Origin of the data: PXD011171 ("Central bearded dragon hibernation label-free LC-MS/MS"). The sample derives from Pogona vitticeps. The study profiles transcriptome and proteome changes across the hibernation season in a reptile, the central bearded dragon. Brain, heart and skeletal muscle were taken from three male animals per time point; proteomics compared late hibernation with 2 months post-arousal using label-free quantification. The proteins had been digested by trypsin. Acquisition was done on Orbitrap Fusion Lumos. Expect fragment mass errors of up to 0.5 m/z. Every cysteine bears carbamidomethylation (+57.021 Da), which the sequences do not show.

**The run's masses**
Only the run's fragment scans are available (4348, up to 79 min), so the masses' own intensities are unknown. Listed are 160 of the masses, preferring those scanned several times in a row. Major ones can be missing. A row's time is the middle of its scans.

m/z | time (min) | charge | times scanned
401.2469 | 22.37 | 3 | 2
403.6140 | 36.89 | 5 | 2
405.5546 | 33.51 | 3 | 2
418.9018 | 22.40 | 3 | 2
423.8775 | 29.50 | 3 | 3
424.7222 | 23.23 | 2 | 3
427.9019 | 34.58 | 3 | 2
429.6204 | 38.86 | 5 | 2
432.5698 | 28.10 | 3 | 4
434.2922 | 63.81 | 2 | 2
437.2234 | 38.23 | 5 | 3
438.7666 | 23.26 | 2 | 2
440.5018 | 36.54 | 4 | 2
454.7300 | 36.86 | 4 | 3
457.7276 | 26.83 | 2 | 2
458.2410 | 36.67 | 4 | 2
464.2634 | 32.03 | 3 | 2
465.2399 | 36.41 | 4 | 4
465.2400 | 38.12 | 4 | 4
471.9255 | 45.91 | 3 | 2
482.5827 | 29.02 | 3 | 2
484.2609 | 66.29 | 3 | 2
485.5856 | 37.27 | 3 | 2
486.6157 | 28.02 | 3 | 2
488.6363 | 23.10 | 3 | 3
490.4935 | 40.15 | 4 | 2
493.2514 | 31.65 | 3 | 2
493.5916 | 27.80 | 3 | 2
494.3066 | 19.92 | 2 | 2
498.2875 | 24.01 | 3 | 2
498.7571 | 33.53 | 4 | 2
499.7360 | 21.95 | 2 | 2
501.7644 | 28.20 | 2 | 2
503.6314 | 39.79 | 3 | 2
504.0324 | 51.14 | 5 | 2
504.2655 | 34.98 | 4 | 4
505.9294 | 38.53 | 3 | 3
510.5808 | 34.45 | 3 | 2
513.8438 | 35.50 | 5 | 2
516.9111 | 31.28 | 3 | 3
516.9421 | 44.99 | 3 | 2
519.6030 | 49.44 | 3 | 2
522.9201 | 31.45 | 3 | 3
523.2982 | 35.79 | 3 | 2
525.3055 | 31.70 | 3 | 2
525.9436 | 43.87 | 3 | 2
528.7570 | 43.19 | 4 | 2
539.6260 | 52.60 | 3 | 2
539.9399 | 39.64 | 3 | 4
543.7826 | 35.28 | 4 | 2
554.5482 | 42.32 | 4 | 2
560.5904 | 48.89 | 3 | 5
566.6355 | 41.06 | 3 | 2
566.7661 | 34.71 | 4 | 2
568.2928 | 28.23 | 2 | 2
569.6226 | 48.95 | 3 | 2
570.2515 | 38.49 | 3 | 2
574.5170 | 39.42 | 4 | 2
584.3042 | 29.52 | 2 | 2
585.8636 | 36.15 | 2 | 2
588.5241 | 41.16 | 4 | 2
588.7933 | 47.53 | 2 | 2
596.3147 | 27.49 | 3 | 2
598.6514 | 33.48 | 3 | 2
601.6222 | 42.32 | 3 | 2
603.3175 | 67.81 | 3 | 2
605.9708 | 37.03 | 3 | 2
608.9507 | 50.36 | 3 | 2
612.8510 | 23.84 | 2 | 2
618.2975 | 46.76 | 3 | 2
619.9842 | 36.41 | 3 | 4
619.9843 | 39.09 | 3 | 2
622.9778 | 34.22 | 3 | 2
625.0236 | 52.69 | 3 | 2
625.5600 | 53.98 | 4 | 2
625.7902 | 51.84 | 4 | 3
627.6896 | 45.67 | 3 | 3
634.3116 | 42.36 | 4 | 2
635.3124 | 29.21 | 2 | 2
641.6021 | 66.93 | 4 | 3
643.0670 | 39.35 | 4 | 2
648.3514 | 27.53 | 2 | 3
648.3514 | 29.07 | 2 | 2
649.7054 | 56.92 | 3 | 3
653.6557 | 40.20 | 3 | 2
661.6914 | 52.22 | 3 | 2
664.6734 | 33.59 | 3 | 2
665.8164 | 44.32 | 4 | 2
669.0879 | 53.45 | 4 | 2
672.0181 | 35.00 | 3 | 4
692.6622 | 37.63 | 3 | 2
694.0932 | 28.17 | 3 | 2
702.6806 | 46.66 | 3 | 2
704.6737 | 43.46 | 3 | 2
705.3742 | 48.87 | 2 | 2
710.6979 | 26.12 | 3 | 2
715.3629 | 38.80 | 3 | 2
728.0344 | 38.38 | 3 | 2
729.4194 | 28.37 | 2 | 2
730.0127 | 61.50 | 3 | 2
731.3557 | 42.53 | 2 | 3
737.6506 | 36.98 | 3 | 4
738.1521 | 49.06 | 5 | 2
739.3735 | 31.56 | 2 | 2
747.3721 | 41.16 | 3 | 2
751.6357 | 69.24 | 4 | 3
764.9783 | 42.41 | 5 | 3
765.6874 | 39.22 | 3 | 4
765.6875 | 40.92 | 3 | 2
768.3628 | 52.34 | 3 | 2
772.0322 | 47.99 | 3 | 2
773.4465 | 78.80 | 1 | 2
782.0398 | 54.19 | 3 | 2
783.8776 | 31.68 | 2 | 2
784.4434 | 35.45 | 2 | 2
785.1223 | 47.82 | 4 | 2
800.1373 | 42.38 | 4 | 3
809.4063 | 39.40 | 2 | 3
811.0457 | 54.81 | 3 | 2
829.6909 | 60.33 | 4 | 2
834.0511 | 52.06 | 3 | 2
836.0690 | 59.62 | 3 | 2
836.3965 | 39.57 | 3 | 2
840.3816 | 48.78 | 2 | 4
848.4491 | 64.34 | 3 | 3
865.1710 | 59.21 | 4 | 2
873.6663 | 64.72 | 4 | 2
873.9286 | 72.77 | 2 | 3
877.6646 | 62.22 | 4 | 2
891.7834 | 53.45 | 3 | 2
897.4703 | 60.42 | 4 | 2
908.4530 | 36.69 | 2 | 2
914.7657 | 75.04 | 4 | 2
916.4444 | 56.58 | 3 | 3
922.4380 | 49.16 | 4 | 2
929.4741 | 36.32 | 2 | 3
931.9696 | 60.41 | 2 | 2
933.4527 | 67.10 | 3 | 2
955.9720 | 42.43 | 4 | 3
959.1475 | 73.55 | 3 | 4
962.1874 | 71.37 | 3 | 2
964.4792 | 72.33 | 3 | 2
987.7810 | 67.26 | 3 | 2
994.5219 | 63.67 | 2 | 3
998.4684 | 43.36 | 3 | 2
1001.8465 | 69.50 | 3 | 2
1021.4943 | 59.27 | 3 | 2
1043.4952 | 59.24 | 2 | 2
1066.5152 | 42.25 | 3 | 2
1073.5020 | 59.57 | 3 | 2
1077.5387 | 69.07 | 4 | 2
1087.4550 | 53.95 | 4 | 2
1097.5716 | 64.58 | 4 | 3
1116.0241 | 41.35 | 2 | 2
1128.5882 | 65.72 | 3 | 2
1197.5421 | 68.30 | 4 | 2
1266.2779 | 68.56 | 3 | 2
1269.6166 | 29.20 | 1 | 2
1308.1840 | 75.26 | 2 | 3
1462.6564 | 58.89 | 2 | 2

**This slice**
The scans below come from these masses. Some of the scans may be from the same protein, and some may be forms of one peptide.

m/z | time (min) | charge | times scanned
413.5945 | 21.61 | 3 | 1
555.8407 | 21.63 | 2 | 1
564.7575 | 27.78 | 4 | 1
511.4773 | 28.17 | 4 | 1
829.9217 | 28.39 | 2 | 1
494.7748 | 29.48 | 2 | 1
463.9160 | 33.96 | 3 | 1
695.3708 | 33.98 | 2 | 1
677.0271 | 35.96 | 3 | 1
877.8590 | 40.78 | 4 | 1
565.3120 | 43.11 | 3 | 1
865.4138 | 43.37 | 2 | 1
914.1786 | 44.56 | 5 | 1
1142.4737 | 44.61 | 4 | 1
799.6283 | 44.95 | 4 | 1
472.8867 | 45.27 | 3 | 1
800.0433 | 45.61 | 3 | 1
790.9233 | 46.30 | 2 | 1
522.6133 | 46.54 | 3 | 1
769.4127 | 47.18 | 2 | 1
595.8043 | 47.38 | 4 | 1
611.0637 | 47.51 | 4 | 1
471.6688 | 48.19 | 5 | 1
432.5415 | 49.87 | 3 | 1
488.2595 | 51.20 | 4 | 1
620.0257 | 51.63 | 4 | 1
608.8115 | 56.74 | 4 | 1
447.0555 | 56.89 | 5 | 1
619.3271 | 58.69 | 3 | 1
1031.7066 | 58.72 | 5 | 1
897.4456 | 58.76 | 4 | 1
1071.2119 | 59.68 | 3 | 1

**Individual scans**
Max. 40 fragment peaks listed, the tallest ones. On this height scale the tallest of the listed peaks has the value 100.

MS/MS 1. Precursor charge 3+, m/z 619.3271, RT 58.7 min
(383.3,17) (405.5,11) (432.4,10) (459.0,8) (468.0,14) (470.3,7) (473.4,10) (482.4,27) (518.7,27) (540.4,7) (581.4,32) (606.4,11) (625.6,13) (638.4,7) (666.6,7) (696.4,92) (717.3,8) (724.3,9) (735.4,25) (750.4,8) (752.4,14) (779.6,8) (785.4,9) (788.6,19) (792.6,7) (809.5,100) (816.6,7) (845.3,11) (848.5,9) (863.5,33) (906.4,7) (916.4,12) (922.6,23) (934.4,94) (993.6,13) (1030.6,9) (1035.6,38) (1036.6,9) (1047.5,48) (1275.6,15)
Assignments: 383.3 y3, 405.5 y7++, 432.4 b8++, 459.0 b9-H2O++, 468.0 b9++, 482.4 y4, 581.4 y5, 606.4 b6, 638.4 b12++, 696.4 y6, 717.3 b7-H2O, 735.4 b7, 792.6 y7-NH3, 809.5 y7, 863.5 b8, 916.4 b9-H2O, 922.6 y8, 934.4 b9, 993.6 y9, 1030.6 b10-NH3, 1047.5 b10, 1275.6 b12
First choice: KGFGTDEQAIIDVVAHR
Confidence: confident

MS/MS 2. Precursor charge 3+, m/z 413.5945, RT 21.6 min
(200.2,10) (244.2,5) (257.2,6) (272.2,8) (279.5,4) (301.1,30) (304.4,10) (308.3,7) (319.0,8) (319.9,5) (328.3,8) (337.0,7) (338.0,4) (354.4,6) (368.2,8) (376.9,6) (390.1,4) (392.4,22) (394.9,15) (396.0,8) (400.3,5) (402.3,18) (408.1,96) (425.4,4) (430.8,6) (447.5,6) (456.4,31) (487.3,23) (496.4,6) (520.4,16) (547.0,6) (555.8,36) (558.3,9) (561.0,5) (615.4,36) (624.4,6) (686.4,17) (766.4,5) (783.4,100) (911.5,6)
Assignments: 200.2 b2, 244.2 y4++, 272.2 y2, 308.3 y6++, 328.3 b3, 368.2 b8-H2O++ or b8-NH3++, 376.9 b8++, 392.4 y8++, 400.3 y3, 456.4 y9++ or b4, 487.3 y4, 520.4 y10++, 555.8 y11++, 558.3 y5, 615.4 y6, 624.4 b6, 686.4 y7, 766.4 y8-NH3, 783.4 y8, 911.5 y9
First choice: KAKKPAGASKPR
Confidence: confident

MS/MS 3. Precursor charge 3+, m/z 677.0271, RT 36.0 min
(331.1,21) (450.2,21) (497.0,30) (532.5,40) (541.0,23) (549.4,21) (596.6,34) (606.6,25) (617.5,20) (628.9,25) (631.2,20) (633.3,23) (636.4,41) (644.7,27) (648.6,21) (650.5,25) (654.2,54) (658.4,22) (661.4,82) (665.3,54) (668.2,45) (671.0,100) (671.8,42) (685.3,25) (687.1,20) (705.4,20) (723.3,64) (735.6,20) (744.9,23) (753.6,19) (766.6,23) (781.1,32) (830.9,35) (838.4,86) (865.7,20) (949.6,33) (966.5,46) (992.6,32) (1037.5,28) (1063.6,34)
Assignments: 331.1 y3-H2O, 450.2 y4, 497.0 b9++, 532.5 b10++, 549.4 y5, 596.6 b11++, 636.4 y6, 654.2 b12++, 665.3 b6, 671.0 prec-H2O+++, 705.4 y7-H2O, 723.3 y7, 838.4 y8, 966.5 y9, 992.6 b9, 1037.5 y10, 1063.6 b10
First choice: LGKRPLPTEAQDSSVTSSR
Confidence: confident

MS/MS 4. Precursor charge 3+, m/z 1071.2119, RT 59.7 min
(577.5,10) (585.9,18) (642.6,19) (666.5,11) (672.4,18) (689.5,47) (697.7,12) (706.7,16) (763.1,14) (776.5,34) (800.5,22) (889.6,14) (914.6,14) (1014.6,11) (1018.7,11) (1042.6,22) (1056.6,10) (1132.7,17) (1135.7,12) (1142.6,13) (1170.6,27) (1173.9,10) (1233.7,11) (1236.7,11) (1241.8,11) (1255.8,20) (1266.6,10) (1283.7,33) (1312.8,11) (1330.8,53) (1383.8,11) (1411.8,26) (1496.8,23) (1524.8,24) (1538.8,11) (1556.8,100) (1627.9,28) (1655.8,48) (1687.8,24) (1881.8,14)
Assignments: 585.9 b10++, 642.6 b11++, 672.4 b6, 689.5 y6, 706.7 b12++, 763.1 b13++, 776.5 y7, 800.5 b7, 889.6 y8, 914.6 b8, 1014.6 a9, 1018.7 y9, 1042.6 b9, 1132.7 y10, 1142.6 a10, 1170.6 b10, 1233.7 y11, 1255.8 a11, 1266.6 b11-NH3, 1283.7 b11, 1312.8 y12-H2O, 1330.8 y12, 1383.8 a12, 1411.8 b12, 1524.8 b13, 1538.8 y14-H2O, 1556.8 y14, 1655.8 b14, 1687.8 y15, 1881.8 b16
First choice: MREAALQNQQIQIMPEPTNEISPGIFQK
Confidence: confident

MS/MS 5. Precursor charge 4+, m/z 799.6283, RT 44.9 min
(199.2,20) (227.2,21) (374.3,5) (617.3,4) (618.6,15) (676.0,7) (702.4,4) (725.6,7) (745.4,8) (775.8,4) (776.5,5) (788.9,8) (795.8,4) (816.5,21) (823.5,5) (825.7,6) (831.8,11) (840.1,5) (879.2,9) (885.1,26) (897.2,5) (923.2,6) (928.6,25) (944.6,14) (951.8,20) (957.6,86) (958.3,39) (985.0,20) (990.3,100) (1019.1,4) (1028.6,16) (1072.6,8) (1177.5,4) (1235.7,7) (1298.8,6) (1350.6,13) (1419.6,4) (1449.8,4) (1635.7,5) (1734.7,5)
Assignments: 199.2 a2, 227.2 b2, 374.3 y3, 617.3 y5, 618.6 y10++, 676.0 y11++, 702.4 b12++, 725.6 y12++, 745.4 y6, 775.8 y13++, 788.9 y20+++, 816.5 y7, 823.5 b14++, 831.8 y21+++, 840.1 y14++, 885.1 y22+++, 897.2 y15++, 928.6 y23+++, 944.6 y8, 957.6 y24+++, 990.3 y25+++, 1019.1 y17++, 1028.6 y26+++, 1072.6 y9, 1235.7 y10, 1350.6 y11, 1449.8 y12
First choice: LLVSMCQGNRDENQTVDYQKAQQDAQR
Confidence: confident

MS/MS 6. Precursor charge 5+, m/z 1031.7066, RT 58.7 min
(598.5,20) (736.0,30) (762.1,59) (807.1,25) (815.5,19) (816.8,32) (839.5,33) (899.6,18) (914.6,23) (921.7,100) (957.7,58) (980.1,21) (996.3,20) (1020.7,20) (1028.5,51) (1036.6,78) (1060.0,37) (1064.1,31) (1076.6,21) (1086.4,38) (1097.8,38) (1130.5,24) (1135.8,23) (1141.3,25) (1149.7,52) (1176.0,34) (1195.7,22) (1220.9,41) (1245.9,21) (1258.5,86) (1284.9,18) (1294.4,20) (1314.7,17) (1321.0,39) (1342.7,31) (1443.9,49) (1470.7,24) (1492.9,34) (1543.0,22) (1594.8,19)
Assignments: no ion series assigned
First choice: unidentified

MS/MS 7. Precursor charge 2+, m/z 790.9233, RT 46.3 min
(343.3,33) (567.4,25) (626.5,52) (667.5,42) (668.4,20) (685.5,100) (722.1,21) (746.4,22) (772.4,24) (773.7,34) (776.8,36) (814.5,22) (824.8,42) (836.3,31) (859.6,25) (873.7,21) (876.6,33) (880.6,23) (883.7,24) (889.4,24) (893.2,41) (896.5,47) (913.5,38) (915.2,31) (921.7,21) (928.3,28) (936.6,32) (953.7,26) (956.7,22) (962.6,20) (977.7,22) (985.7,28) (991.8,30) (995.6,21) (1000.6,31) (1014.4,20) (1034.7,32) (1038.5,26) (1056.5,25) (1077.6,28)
Assignments: 626.5 y12++, 685.5 y6, 896.5 b9, 913.5 y8, 1038.5 y10-NH3
First choice: ISEPVAALDPADRAR
Confidence: tentative

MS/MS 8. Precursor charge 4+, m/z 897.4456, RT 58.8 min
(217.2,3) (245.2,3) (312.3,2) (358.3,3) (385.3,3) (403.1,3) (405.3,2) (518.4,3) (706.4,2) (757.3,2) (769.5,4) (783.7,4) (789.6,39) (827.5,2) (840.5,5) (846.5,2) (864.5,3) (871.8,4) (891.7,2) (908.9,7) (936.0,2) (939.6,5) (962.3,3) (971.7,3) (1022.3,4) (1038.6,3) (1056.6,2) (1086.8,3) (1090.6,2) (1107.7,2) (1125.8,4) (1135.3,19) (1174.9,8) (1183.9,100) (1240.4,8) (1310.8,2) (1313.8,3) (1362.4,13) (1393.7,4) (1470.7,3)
Assignments: 312.3 y2, 769.5 y6, 789.6 y22+++, 840.5 y7, 846.5 b8-H2O, 864.5 b8, 871.8 y16++, 939.6 y8, 971.7 y18++, 1022.3 y19++, 1038.6 y9, 1086.8 y20++, 1090.6 b10-H2O, 1107.7 y10-H2O, 1125.8 y10, 1135.3 y21++, 1174.9 y22-H2O++, 1183.9 y22++, 1240.4 y23++, 1310.8 y12, 1313.8 y24++, 1362.4 y25++, 1470.7 y13
First choice: SVSEISTCPFLPPETAETGLCKGSVVASQIEHR
Confidence: confident

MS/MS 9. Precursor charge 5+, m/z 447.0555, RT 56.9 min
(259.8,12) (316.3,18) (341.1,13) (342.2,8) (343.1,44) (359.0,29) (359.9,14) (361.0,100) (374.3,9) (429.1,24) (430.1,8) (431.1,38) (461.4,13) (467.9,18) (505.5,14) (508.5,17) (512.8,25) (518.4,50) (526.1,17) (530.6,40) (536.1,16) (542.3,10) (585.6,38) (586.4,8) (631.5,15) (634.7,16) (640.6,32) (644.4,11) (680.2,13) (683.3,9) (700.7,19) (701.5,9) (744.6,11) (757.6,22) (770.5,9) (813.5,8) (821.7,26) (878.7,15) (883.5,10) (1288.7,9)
Assignments: 259.8 b5++, 341.1 y6++, 518.4 b5, 585.6 y11++, 631.5 b6, 634.7 y12++, 744.6 b7 or y14++
First choice: (pyro)-QVPPLLIYGPFGTGKTFTLAK
Confidence: leaning

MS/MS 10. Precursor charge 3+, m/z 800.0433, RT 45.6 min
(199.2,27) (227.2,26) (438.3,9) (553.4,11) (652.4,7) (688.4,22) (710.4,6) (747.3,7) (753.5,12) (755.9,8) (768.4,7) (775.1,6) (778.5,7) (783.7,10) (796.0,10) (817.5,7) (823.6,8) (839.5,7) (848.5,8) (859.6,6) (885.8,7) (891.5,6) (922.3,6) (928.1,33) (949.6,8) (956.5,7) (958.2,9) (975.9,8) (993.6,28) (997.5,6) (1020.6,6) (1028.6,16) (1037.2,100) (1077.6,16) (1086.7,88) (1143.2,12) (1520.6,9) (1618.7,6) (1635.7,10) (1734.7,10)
Compared with scan 5, the neutral mass is about 797.38 Da lighter. The peaks in common include scan 5's b2 and b14++. Moved by the same mass: that scan's y10 to 438.3 (y3 here), y11 to 553.4 (y4 here), y12 to 652.4 (y5 here).
Assignments: 199.2 a2, 227.2 b2, 438.3 y3, 553.4 y4, 652.4 y5, 753.5 y6, 775.1 y13-H2O++, 783.7 y13++, 823.6 b14++, 928.1 y15++, 993.6 y16++, 1037.2 y17++, 1077.6 y18-H2O++, 1086.7 y18++, 1143.2 y19++
First choice: LLVSMCQGNRDENQTVDYQK
Confidence: confident

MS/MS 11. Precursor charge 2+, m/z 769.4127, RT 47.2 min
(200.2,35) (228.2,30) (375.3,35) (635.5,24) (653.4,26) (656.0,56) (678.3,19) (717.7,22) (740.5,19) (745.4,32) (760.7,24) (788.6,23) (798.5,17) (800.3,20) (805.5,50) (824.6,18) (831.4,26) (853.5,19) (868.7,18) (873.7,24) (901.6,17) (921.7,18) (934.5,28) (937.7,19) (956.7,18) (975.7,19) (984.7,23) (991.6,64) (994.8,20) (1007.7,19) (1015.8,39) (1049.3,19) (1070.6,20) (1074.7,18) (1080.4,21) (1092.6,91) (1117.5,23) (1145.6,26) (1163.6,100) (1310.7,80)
Assignments: 200.2 a2, 228.2 b2, 375.3 b3, 635.5 y6, 656.0 y13++, 760.7 prec-H2O++, 788.6 y8-NH3, 805.5 y8, 934.5 y9, 991.6 y10, 1074.7 y11-H2O, 1092.6 y11, 1145.6 y12-H2O, 1163.6 y12, 1310.7 y13
First choice: NLFATGEGITATSKK
Confidence: confident

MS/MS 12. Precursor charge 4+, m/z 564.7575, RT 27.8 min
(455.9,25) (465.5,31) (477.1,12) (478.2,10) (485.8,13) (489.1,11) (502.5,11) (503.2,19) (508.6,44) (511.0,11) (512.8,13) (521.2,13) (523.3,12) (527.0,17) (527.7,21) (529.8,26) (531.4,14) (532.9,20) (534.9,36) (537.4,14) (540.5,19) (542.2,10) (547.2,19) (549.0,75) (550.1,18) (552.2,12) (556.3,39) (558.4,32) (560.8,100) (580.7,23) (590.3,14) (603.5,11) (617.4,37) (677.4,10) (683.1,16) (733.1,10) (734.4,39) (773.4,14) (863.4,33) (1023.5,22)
Assignments: 549.0 b9++, 556.3 b14+++, 580.7 y10++, 590.3 y5, 617.4 b10++, 677.4 y6, 734.4 y7, 863.4 y8, 1023.5 y9
First choice: GRSCDRINHHCEGSSVQTR
Confidence: fairly confident

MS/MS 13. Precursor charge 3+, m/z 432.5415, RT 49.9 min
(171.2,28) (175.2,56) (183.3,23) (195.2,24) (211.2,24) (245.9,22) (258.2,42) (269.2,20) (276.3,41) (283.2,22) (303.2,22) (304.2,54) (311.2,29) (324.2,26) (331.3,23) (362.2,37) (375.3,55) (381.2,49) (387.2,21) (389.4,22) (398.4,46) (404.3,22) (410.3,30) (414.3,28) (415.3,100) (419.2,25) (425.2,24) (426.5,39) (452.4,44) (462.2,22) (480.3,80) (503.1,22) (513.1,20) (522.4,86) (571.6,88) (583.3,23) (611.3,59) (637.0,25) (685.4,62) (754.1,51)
Assignments: 195.2 b2, 276.3 y2, 324.2 b3, 375.3 y3, 381.2 b4, 480.3 b5, 522.4 y4, 611.3 b6, 685.4 y5
First choice: GHEGVMYFVEK
Confidence: confident

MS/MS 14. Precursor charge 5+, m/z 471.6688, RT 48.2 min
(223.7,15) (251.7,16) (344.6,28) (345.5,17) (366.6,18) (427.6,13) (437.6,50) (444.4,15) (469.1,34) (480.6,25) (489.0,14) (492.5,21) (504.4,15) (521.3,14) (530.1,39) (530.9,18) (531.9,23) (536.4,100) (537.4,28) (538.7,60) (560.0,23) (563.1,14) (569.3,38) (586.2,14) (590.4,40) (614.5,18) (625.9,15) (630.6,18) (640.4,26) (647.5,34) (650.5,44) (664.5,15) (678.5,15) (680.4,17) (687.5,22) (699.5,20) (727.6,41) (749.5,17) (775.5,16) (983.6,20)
Assignments: 427.6 y12+++, 480.6 y4, 492.5 y9++, 536.4 b14+++, 538.7 b9++, 569.3 b15+++, 640.4 y12++ or y17+++, 647.5 b6, 650.5 y6, 680.4 b18+++, 749.5 y7, 775.5 b7, 983.6 y9
First choice: HIDAPLKWNPAKPHVIGYAVK
Confidence: confident

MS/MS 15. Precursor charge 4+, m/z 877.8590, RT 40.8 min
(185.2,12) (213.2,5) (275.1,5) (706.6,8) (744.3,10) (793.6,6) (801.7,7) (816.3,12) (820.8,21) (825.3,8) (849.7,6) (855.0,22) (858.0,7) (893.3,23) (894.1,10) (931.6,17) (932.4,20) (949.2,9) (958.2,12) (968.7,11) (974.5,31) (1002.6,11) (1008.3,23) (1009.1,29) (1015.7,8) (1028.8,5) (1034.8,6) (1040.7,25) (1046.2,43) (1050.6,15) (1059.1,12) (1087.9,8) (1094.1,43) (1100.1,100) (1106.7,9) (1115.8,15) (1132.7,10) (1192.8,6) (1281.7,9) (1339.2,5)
Assignments: 185.2 a2, 213.2 b2, 706.6 y17+++, 744.3 y18+++, 793.6 y12++, 801.7 y20+++, 855.0 y21+++, 858.0 y13++, 893.3 y14++ or y22+++, 931.6 y23+++, 949.2 y15-H2O++, 958.2 y15++, 974.5 y24+++, 1008.3 y25+++, 1015.7 y16++, 1046.2 y26+++, 1059.1 y17++, 1115.8 y18++, 1132.7 y28+++, 1192.8 y20-H2O++, 1281.7 y21++, 1339.2 y22++
First choice: LVCNTEDDCGDLSDEAECENERPPPCRDR
Confidence: confident

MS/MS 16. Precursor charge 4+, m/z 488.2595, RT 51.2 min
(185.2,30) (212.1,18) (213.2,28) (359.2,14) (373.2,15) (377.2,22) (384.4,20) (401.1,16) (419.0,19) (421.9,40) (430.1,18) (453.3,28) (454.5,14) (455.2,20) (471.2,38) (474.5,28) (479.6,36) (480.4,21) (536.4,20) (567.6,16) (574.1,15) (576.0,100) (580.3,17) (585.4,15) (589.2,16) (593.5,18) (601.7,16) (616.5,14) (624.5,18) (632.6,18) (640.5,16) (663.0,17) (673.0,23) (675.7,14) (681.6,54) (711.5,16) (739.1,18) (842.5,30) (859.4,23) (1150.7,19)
Assignments: 185.2 a2, 213.2 b2, 373.2 b3, 384.4 y9+++, 536.4 y4, 576.0 y9++, 589.2 b5, 681.6 y11++, 739.1 y12++, 1150.7 y9
First choice: VICTDPNPNFKKFLEK
Confidence: confident

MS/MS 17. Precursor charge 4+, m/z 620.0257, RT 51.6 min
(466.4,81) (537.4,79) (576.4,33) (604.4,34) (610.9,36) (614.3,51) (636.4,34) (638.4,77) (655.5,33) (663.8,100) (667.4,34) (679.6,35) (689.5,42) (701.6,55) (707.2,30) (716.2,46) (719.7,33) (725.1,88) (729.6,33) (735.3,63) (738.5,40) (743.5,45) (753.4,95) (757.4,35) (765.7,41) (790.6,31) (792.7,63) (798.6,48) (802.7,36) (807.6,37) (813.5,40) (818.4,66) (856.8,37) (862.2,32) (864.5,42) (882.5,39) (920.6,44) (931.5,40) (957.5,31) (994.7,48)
Assignments: 466.4 y3, 537.4 y4, 638.4 y5, 667.4 b11++, 725.1 b12++, 753.4 y6, 798.6 b13++, 818.4 b7, 882.5 y7, 920.6 b15++, 931.5 b8
First choice: YGMHSLEINKCDFEDTAQYR
Confidence: confident

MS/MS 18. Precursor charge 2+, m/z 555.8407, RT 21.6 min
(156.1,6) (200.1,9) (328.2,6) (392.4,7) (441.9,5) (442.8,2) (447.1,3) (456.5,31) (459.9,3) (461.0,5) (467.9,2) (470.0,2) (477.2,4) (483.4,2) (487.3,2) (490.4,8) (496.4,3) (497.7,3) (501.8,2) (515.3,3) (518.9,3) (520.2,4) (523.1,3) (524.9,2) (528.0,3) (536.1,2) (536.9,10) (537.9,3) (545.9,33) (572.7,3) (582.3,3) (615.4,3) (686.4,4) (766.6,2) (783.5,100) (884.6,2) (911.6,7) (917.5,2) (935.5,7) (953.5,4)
Compared with scan 2, this peptide measures about 128.09 Da lighter. Recurring here: scan 2's y4, y6, y7, y8, y8++ and y9. Shifted by that mass, divided by the ion's charge: that scan's b3 to 200.1 (b2 here), b6 to 496.4 (b5 here), y10++ to 456.5 (y9++ here).
Assignments: 200.1 b2, 328.2 b3, 392.4 y8++, 456.5 y9++, 487.3 y4, 496.4 b5, 615.4 y6, 686.4 y7, 783.5 y8, 911.6 y9
First choice: AKKPAGASKPR
Confidence: confident

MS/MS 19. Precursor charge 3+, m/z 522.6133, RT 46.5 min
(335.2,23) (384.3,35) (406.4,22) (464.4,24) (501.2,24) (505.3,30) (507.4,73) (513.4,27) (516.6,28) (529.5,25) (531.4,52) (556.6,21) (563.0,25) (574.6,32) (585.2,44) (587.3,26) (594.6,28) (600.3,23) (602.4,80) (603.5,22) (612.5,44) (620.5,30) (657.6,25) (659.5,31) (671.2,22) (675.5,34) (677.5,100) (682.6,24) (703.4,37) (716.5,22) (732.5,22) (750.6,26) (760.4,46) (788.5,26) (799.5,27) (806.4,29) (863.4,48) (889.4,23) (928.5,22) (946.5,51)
Assignments: 335.2 y3, 384.3 b3, 406.4 y4, 507.4 y5, 531.4 b4, 602.4 b5, 603.5 b5 isotope, 620.5 y6, 677.5 y7, 703.4 b6, 760.4 b7, 806.4 y8, 863.4 y9, 889.4 b8, 928.5 b9-H2O, 946.5 b9
First choice: RNLFATGEGITATSK
Confidence: confident

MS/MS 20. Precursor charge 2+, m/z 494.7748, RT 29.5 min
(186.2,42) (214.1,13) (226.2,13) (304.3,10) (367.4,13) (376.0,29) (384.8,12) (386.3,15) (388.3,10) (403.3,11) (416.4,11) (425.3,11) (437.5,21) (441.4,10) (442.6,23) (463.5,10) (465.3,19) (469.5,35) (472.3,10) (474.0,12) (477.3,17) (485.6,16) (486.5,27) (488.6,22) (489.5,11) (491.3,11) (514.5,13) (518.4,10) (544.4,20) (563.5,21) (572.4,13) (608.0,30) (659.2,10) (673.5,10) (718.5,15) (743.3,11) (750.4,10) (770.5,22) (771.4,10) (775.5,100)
Assignments: 186.2 a2, 214.1 b2, 386.3 y4-NH3 or b8++, 388.3 y8++, 403.3 y4, 518.4 y5, 718.5 y7, 775.5 y8
First choice: NVGSLDKGAK
Confidence: confident

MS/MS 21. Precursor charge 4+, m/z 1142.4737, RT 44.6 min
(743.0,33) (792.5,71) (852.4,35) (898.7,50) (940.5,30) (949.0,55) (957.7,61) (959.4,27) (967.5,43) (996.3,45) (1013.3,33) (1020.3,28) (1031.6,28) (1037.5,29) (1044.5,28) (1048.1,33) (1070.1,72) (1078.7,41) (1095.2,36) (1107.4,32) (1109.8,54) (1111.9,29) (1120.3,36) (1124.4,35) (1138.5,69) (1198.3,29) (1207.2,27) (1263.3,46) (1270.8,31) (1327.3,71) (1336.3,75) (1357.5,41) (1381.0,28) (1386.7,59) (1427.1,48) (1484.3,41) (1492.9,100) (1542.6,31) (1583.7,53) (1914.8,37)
Assignments: 743.0 b12++, 792.5 b13++, 898.7 b15++, 949.0 b16++, 967.5 y8, 1095.2 y9, 1198.3 b20++ or y20-H2O++, 1207.2 y20++, 1263.3 b21++, 1270.8 y32+++, 1327.3 b22++, 1336.3 y22++, 1357.5 y11, 1386.7 y23++, 1492.9 y25++, 1542.6 y13, 1583.7 b13, 1914.8 y16
First choice: MCHESLGHRESCVPDTPCLEEQPDCGKDFQCDSGQCIK
Confidence: fairly confident

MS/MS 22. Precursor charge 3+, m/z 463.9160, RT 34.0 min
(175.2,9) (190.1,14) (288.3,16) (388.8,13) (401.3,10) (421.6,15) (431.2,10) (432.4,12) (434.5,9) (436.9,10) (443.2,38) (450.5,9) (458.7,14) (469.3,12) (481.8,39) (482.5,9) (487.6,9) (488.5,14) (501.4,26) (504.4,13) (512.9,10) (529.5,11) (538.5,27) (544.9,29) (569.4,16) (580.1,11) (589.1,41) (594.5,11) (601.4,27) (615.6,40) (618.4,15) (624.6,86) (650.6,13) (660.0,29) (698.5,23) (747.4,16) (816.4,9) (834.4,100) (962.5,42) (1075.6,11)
Assignments: 175.2 y1, 288.3 y2, 443.2 b9++, 481.8 y8++, 487.6 b10++, 504.4 y4, 529.5 y9-H2O++, 538.5 y9++, 589.1 y10++, 615.6 y11-H2O++, 618.4 y5, 624.6 y11++, 660.0 y12++, 747.4 y6, 834.4 y7, 962.5 y8, 1075.6 y9
First choice: AAATLKSENSEIR
Confidence: confident

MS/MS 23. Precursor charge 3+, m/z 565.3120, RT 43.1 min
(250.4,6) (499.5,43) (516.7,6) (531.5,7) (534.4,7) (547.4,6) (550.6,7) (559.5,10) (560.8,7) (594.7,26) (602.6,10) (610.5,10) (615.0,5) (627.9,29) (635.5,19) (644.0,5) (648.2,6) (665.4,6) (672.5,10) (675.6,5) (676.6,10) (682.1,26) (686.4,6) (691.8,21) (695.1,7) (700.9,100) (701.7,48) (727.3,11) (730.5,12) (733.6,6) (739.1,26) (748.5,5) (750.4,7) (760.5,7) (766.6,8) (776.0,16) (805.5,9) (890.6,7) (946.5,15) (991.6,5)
Against scan 19, this peptide measures about 128.10 Da heavier. Recurring here: that scan's b4, b5, b7 and b9. Moved by the same mass: scan 19's y4 to 534.4 (y5 here), y5 to 635.5 (y6 here), y6 to 748.5 (y7 here), y7 to 805.5 (y8 here), y9 to 991.6 (y10 here).
Assignments: 531.5 b4, 534.4 y5, 559.5 prec-H2O+++, 602.6 b5, 635.5 y6, 686.4 b6-NH3, 701.7 b14-H2O++, 730.5 y7-H2O, 748.5 y7, 760.5 b7, 805.5 y8, 946.5 b9, 991.6 y10
First choice: RNLFATGEGITATSKK
Confidence: confident

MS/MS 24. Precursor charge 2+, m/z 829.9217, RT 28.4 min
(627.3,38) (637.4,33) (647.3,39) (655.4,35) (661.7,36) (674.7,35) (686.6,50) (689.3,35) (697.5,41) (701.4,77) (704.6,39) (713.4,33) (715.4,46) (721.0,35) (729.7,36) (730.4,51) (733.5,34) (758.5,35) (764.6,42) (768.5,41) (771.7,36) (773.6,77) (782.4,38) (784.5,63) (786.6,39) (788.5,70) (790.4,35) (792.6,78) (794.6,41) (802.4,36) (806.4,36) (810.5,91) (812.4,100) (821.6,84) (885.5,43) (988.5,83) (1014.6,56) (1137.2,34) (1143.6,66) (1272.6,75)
Assignments: 627.3 b6-H2O, 647.3 y5, 686.6 y11++, 773.6 y13++, 784.5 y6, 885.5 y7, 1014.6 y8, 1143.6 y9, 1272.6 y10
First choice: ISSVEEETHEKKSR
Confidence: confident

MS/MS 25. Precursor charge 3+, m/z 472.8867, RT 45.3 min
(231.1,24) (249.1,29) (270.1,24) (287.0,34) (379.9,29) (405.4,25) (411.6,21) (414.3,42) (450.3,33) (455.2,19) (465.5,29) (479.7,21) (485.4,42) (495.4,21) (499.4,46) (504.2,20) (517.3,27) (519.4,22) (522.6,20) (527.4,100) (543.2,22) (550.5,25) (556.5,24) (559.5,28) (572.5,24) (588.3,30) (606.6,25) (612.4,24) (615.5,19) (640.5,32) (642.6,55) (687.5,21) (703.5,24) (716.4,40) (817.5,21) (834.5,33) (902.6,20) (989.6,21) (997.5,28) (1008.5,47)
Assignments: 231.1 y2-H2O, 249.1 y2, 499.4 b8++, 517.3 b4, 556.5 b10++, 588.3 b5, 642.6 b12++, 703.5 b6, 817.5 b7-NH3, 834.5 b7, 997.5 b8
First choice: FKKLADMYGGGDD
Confidence: confident

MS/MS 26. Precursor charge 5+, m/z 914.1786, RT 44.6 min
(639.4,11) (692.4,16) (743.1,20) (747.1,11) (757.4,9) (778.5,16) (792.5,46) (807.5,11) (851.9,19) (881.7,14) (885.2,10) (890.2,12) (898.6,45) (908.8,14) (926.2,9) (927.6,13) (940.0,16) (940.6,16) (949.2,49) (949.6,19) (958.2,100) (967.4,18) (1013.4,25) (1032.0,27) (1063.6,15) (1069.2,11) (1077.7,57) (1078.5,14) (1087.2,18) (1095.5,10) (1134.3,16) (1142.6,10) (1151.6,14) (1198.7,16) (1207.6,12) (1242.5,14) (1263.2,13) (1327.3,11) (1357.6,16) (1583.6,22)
Same neutral mass as scan 21, at another charge and at about the same time. Recurring here: that scan's b13++, b15++, b16++, b21++, y8, y9, y11 and y20++.
Assignments: 692.4 y6, 792.5 b13++, 807.5 y7, 851.9 y14++, 885.2 b22+++ or y22-H2O+++, 898.6 b15++, 949.2 b16++, 958.2 y16++, 967.4 y8, 1077.7 b18++, 1095.5 y9, 1134.3 b19++, 1198.7 b20++ or y20-H2O++, 1207.6 y20++, 1242.5 y10, 1263.2 b21++, 1327.3 b22++ or y22-H2O++, 1357.6 y11, 1583.6 b13
First choice: MCHESLGHRESCVPDTPCLEEQPDCGKDFQCDSGQCIK
Confidence: fairly confident

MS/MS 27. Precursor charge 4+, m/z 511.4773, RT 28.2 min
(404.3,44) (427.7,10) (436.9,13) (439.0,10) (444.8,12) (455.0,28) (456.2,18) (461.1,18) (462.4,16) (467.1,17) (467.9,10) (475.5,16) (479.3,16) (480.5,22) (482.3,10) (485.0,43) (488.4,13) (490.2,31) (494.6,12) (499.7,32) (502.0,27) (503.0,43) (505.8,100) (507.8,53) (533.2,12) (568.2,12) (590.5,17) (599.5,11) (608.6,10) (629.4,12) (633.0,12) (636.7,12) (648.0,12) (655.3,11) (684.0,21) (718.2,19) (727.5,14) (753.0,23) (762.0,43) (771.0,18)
Assignments: 404.3 y3, 590.5 y5, 655.3 b10++, 684.0 b11++, 727.5 b12++, 762.0 b13-H2O++, 771.0 b13++
First choice: SCDRINHHCEGSSVQTR
Confidence: fairly confident

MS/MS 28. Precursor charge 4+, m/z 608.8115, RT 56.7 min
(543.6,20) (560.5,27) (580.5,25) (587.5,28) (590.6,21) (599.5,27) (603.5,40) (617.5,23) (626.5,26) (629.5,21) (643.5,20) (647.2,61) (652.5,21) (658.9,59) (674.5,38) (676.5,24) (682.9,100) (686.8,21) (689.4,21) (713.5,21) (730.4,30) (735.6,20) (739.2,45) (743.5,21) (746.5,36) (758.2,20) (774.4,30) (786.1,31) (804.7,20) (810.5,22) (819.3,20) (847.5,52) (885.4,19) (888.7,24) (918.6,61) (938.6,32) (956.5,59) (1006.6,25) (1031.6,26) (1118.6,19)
Assignments: 599.5 y5-H2O, 603.5 y11++, 617.5 y5, 647.2 y12++, 739.2 y14++, 746.5 y6, 758.2 b15++, 774.4 y15++, 847.5 y7, 885.4 b8, 918.6 y8, 956.5 b9, 1031.6 y9, 1118.6 y10
First choice: FKTFGCGSAIASSSLATEWVKGK
Confidence: confident

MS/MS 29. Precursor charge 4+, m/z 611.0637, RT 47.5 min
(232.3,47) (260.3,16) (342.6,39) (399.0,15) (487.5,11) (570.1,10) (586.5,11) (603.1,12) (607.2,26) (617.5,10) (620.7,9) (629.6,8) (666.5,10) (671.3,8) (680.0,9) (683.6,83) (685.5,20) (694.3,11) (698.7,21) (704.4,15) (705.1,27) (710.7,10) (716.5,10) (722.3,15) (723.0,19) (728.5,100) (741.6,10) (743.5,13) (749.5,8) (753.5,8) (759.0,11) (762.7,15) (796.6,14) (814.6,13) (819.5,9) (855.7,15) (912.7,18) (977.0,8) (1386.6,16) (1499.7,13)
Assignments: 232.3 a2, 260.3 b2, 342.6 y6++, 399.0 y7++, 487.5 y4, 586.5 y5, 620.7 y11++, 666.5 y6-NH3, 683.6 y6, 685.5 y17+++, 698.7 y12++, 728.5 y19+++, 759.0 b13++, 762.7 y13++, 796.6 y7, 814.6 b14-H2O++, 855.7 y14++, 912.7 y15++, 977.0 y16++
First choice: CVAGTENWQRVNTEIPVKSPR
Confidence: confident

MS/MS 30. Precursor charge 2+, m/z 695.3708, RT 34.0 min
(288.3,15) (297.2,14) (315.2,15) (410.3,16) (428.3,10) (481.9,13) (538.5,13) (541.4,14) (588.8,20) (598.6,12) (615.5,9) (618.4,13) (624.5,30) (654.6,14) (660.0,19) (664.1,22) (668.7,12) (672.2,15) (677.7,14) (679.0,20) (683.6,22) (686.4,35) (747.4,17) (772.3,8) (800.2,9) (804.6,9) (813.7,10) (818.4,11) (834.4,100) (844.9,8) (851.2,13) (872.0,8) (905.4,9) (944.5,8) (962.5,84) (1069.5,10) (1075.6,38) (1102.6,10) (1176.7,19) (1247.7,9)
The same neutral mass as scan 22, at another charge and at about the same time. The peaks in common include scan 22's y6, y7, y8, y8++, y9, y10++, y11++ and y12++.
Assignments: 288.3 y2, 297.2 b4-H2O, 315.2 b4, 410.3 b5-H2O, 428.3 b5, 481.9 y8++, 538.5 y9++ or b6-H2O, 588.8 y10++, 615.5 y11-H2O++ or a7, 618.4 y5, 624.5 y11++, 660.0 y12++, 686.4 prec-H2O++, 747.4 y6, 772.3 b8, 834.4 y7, 944.5 y8-H2O, 962.5 y8, 1075.6 y9, 1102.6 b11, 1176.7 y10, 1247.7 y11
First choice: AAATLKSENSEIR
Confidence: confident

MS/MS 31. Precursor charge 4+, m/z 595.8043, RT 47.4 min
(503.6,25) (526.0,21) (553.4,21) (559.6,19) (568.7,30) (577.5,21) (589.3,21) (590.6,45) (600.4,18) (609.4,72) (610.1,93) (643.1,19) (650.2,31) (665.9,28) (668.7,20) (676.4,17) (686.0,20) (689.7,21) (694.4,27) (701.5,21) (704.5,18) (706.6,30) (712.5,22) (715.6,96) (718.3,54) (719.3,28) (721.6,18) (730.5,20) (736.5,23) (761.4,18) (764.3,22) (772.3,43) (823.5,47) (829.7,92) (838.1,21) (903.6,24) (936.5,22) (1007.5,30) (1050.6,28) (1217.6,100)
Assignments: 526.0 b9++, 589.3 y5, 600.4 y10-H2O++, 609.4 y10++, 665.9 y11++, 704.5 y6, 712.5 b18+++ or y18-H2O+++, 718.3 y18+++, 730.5 y12++, 761.4 y19+++, 838.1 y14++, 903.6 y15++ or b8-H2O, 1050.6 b9, 1217.6 y10
First choice: VKPHLMSQEIPDDWDKQSVK
Confidence: confident

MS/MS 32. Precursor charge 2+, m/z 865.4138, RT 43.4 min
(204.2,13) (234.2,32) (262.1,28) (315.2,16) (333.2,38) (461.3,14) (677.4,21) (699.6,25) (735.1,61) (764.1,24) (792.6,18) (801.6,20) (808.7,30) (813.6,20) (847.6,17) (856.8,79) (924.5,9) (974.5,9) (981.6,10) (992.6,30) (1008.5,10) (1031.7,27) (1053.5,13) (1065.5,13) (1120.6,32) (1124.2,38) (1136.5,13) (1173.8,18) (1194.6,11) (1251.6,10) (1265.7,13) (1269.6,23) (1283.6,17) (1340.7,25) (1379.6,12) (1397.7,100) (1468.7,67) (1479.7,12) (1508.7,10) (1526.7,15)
Assignments: 204.2 y2, 234.2 a2, 262.1 b2, 315.2 y3-H2O or b3-H2O, 333.2 y3, 461.3 y4, 677.4 y6, 699.6 y12++ or b12++, 735.1 y13++, 764.1 b13++, 792.6 b14++, 808.7 y14++, 856.8 prec-H2O++, 974.5 y8-H2O, 992.6 y8, 1053.5 b9, 1120.6 y9, 1251.6 b11-H2O, 1265.7 y10-H2O, 1269.6 b11, 1283.6 y10, 1340.7 y11, 1379.6 b12-H2O or y12-H2O, 1397.7 y12, 1468.7 y13, 1508.7 b13-H2O, 1526.7 b13
First choice: NFAGGYKEWSEKEGK
Confidence: confident

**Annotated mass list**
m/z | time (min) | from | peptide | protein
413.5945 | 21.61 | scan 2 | KAKKPAGASKPR | Histone H1-like (A0A6J0U403)
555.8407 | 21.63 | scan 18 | AKKPAGASKPR | Histone H1-like (A0A6J0U403)
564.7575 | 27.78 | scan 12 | GRSCDRINHHCEGSSVQTR | THBS1
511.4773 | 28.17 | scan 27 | SCDRINHHCEGSSVQTR | THBS1
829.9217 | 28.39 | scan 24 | ISSVEEETHEKKSR | MYOM1
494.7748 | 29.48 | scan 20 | NVGSLDKGAK | ISCU
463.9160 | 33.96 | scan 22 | AAATLKSENSEIR | P4HB
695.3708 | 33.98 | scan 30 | AAATLKSENSEIR | P4HB
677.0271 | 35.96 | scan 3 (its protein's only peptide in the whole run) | LGKRPLPTEAQDSSVTSSR | C9H19orf47 (rests on one peptide)
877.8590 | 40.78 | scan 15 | LVCNTEDDCGDLSDEAECENERPPPCRDR | Complement component C9 (A0ABM5FU52)
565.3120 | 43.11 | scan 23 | RNLFATGEGITATSKK | MYOM1
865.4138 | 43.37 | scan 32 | NFAGGYKEWSEKEGK | TSTD1
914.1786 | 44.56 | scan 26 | MCHESLGHRESCVPDTPCLEEQPDCGKDFQCDSGQCIK | Complement component C9 (A0ABM5FU52)
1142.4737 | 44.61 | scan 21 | MCHESLGHRESCVPDTPCLEEQPDCGKDFQCDSGQCIK | Complement component C9 (A0ABM5FU52)
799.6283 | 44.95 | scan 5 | LLVSMCQGNRDENQTVDYQKAQQDAQR | ANXA7
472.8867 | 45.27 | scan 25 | FKKLADMYGGGDD | CDH2
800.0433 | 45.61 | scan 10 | LLVSMCQGNRDENQTVDYQK | ANXA7
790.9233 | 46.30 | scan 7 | ISEPVAALDPADRAR (uncertain) | MYOM1, if the peptide is right
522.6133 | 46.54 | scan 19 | RNLFATGEGITATSK | MYOM1
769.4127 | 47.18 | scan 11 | NLFATGEGITATSKK | MYOM1
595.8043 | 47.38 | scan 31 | VKPHLMSQEIPDDWDKQSVK | P4HB
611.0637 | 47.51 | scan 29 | CVAGTENWQRVNTEIPVKSPR | MYOM1
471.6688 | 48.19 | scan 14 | HIDAPLKWNPAKPHVIGYAVK | Thiol S-methyltransferase TMT1A-like (A0A6J0STR3)
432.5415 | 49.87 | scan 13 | GHEGVMYFVEK | MYOM1
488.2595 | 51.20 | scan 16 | VICTDPNPNFKKFLEK | Thiol S-methyltransferase TMT1A-like (A0A6J0STR3)
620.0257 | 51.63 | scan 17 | YGMHSLEINKCDFEDTAQYR | MYOM1
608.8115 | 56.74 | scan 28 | FKTFGCGSAIASSSLATEWVKGK | ISCU
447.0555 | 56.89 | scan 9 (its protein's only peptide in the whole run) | (pyro)-QVPPLLIYGPFGTGKTFTLAK (uncertain) | HELZ2, if the peptide is right (rests on one peptide)
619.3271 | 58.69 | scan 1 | KGFGTDEQAIIDVVAHR | ANXA7
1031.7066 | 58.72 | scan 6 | unknown | -
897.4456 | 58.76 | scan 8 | SVSEISTCPFLPPETAETGLCKGSVVASQIEHR | FETUB
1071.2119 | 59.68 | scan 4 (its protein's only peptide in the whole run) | MREAALQNQQIQIMPEPTNEISPGIFQK | SMYD1 (rests on one peptide)

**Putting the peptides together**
- Scans 1, 5 and 10: 3 peptides of Annexin (ANXA7, A0A6J0TH16). These scans cover residues 171-187 and 294-320 of its 460 residues.
- Scans 2 and 18: 2 peptides of Histone H1-like (LOC110081856, A0A6J0U403). These scans cover residues 22-33 of its 224 residues.
- Scans 11, 13, 17, 19, 23, 24 and 29: 7 peptides of Myomesin-1 isoform X1 (MYOM1, A0ABM5GB75). These scans cover residues 187-216, 307-326 and 641-672 of its 1745 residues. Scan 7 may belong here too.
- Scans 12 and 27: 2 peptides of Thrombospondin-1 isoform X1 (THBS1, A0A6J0TZG4). These scans cover residues 409-427 of its 1176 residues.
- Scans 14 and 16: 2 peptides of Thiol S-methyltransferase TMT1A-like (LOC110074168, A0A6J0STR3). These scans cover residues 96-111 and 226-246 of its 246 residues.
- Scans 15, 21 and 26: 2 peptides of Complement component C9 (C9, A0ABM5FU52). These scans cover residues 94-131 and 134-162 of its 620 residues.
- Scans 20 and 28: 2 peptides of Iron-sulfur cluster assembly enzyme ISCU (ISCU, A0A6J0U9V5). These scans cover residues 131-140 and 173-195 of its 254 residues.
- Scans 22, 30 and 31: 2 peptides of Protein disulfide-isomerase (P4HB, A0A6J0VCC3). These scans cover residues 73-85 and 358-377 of its 518 residues.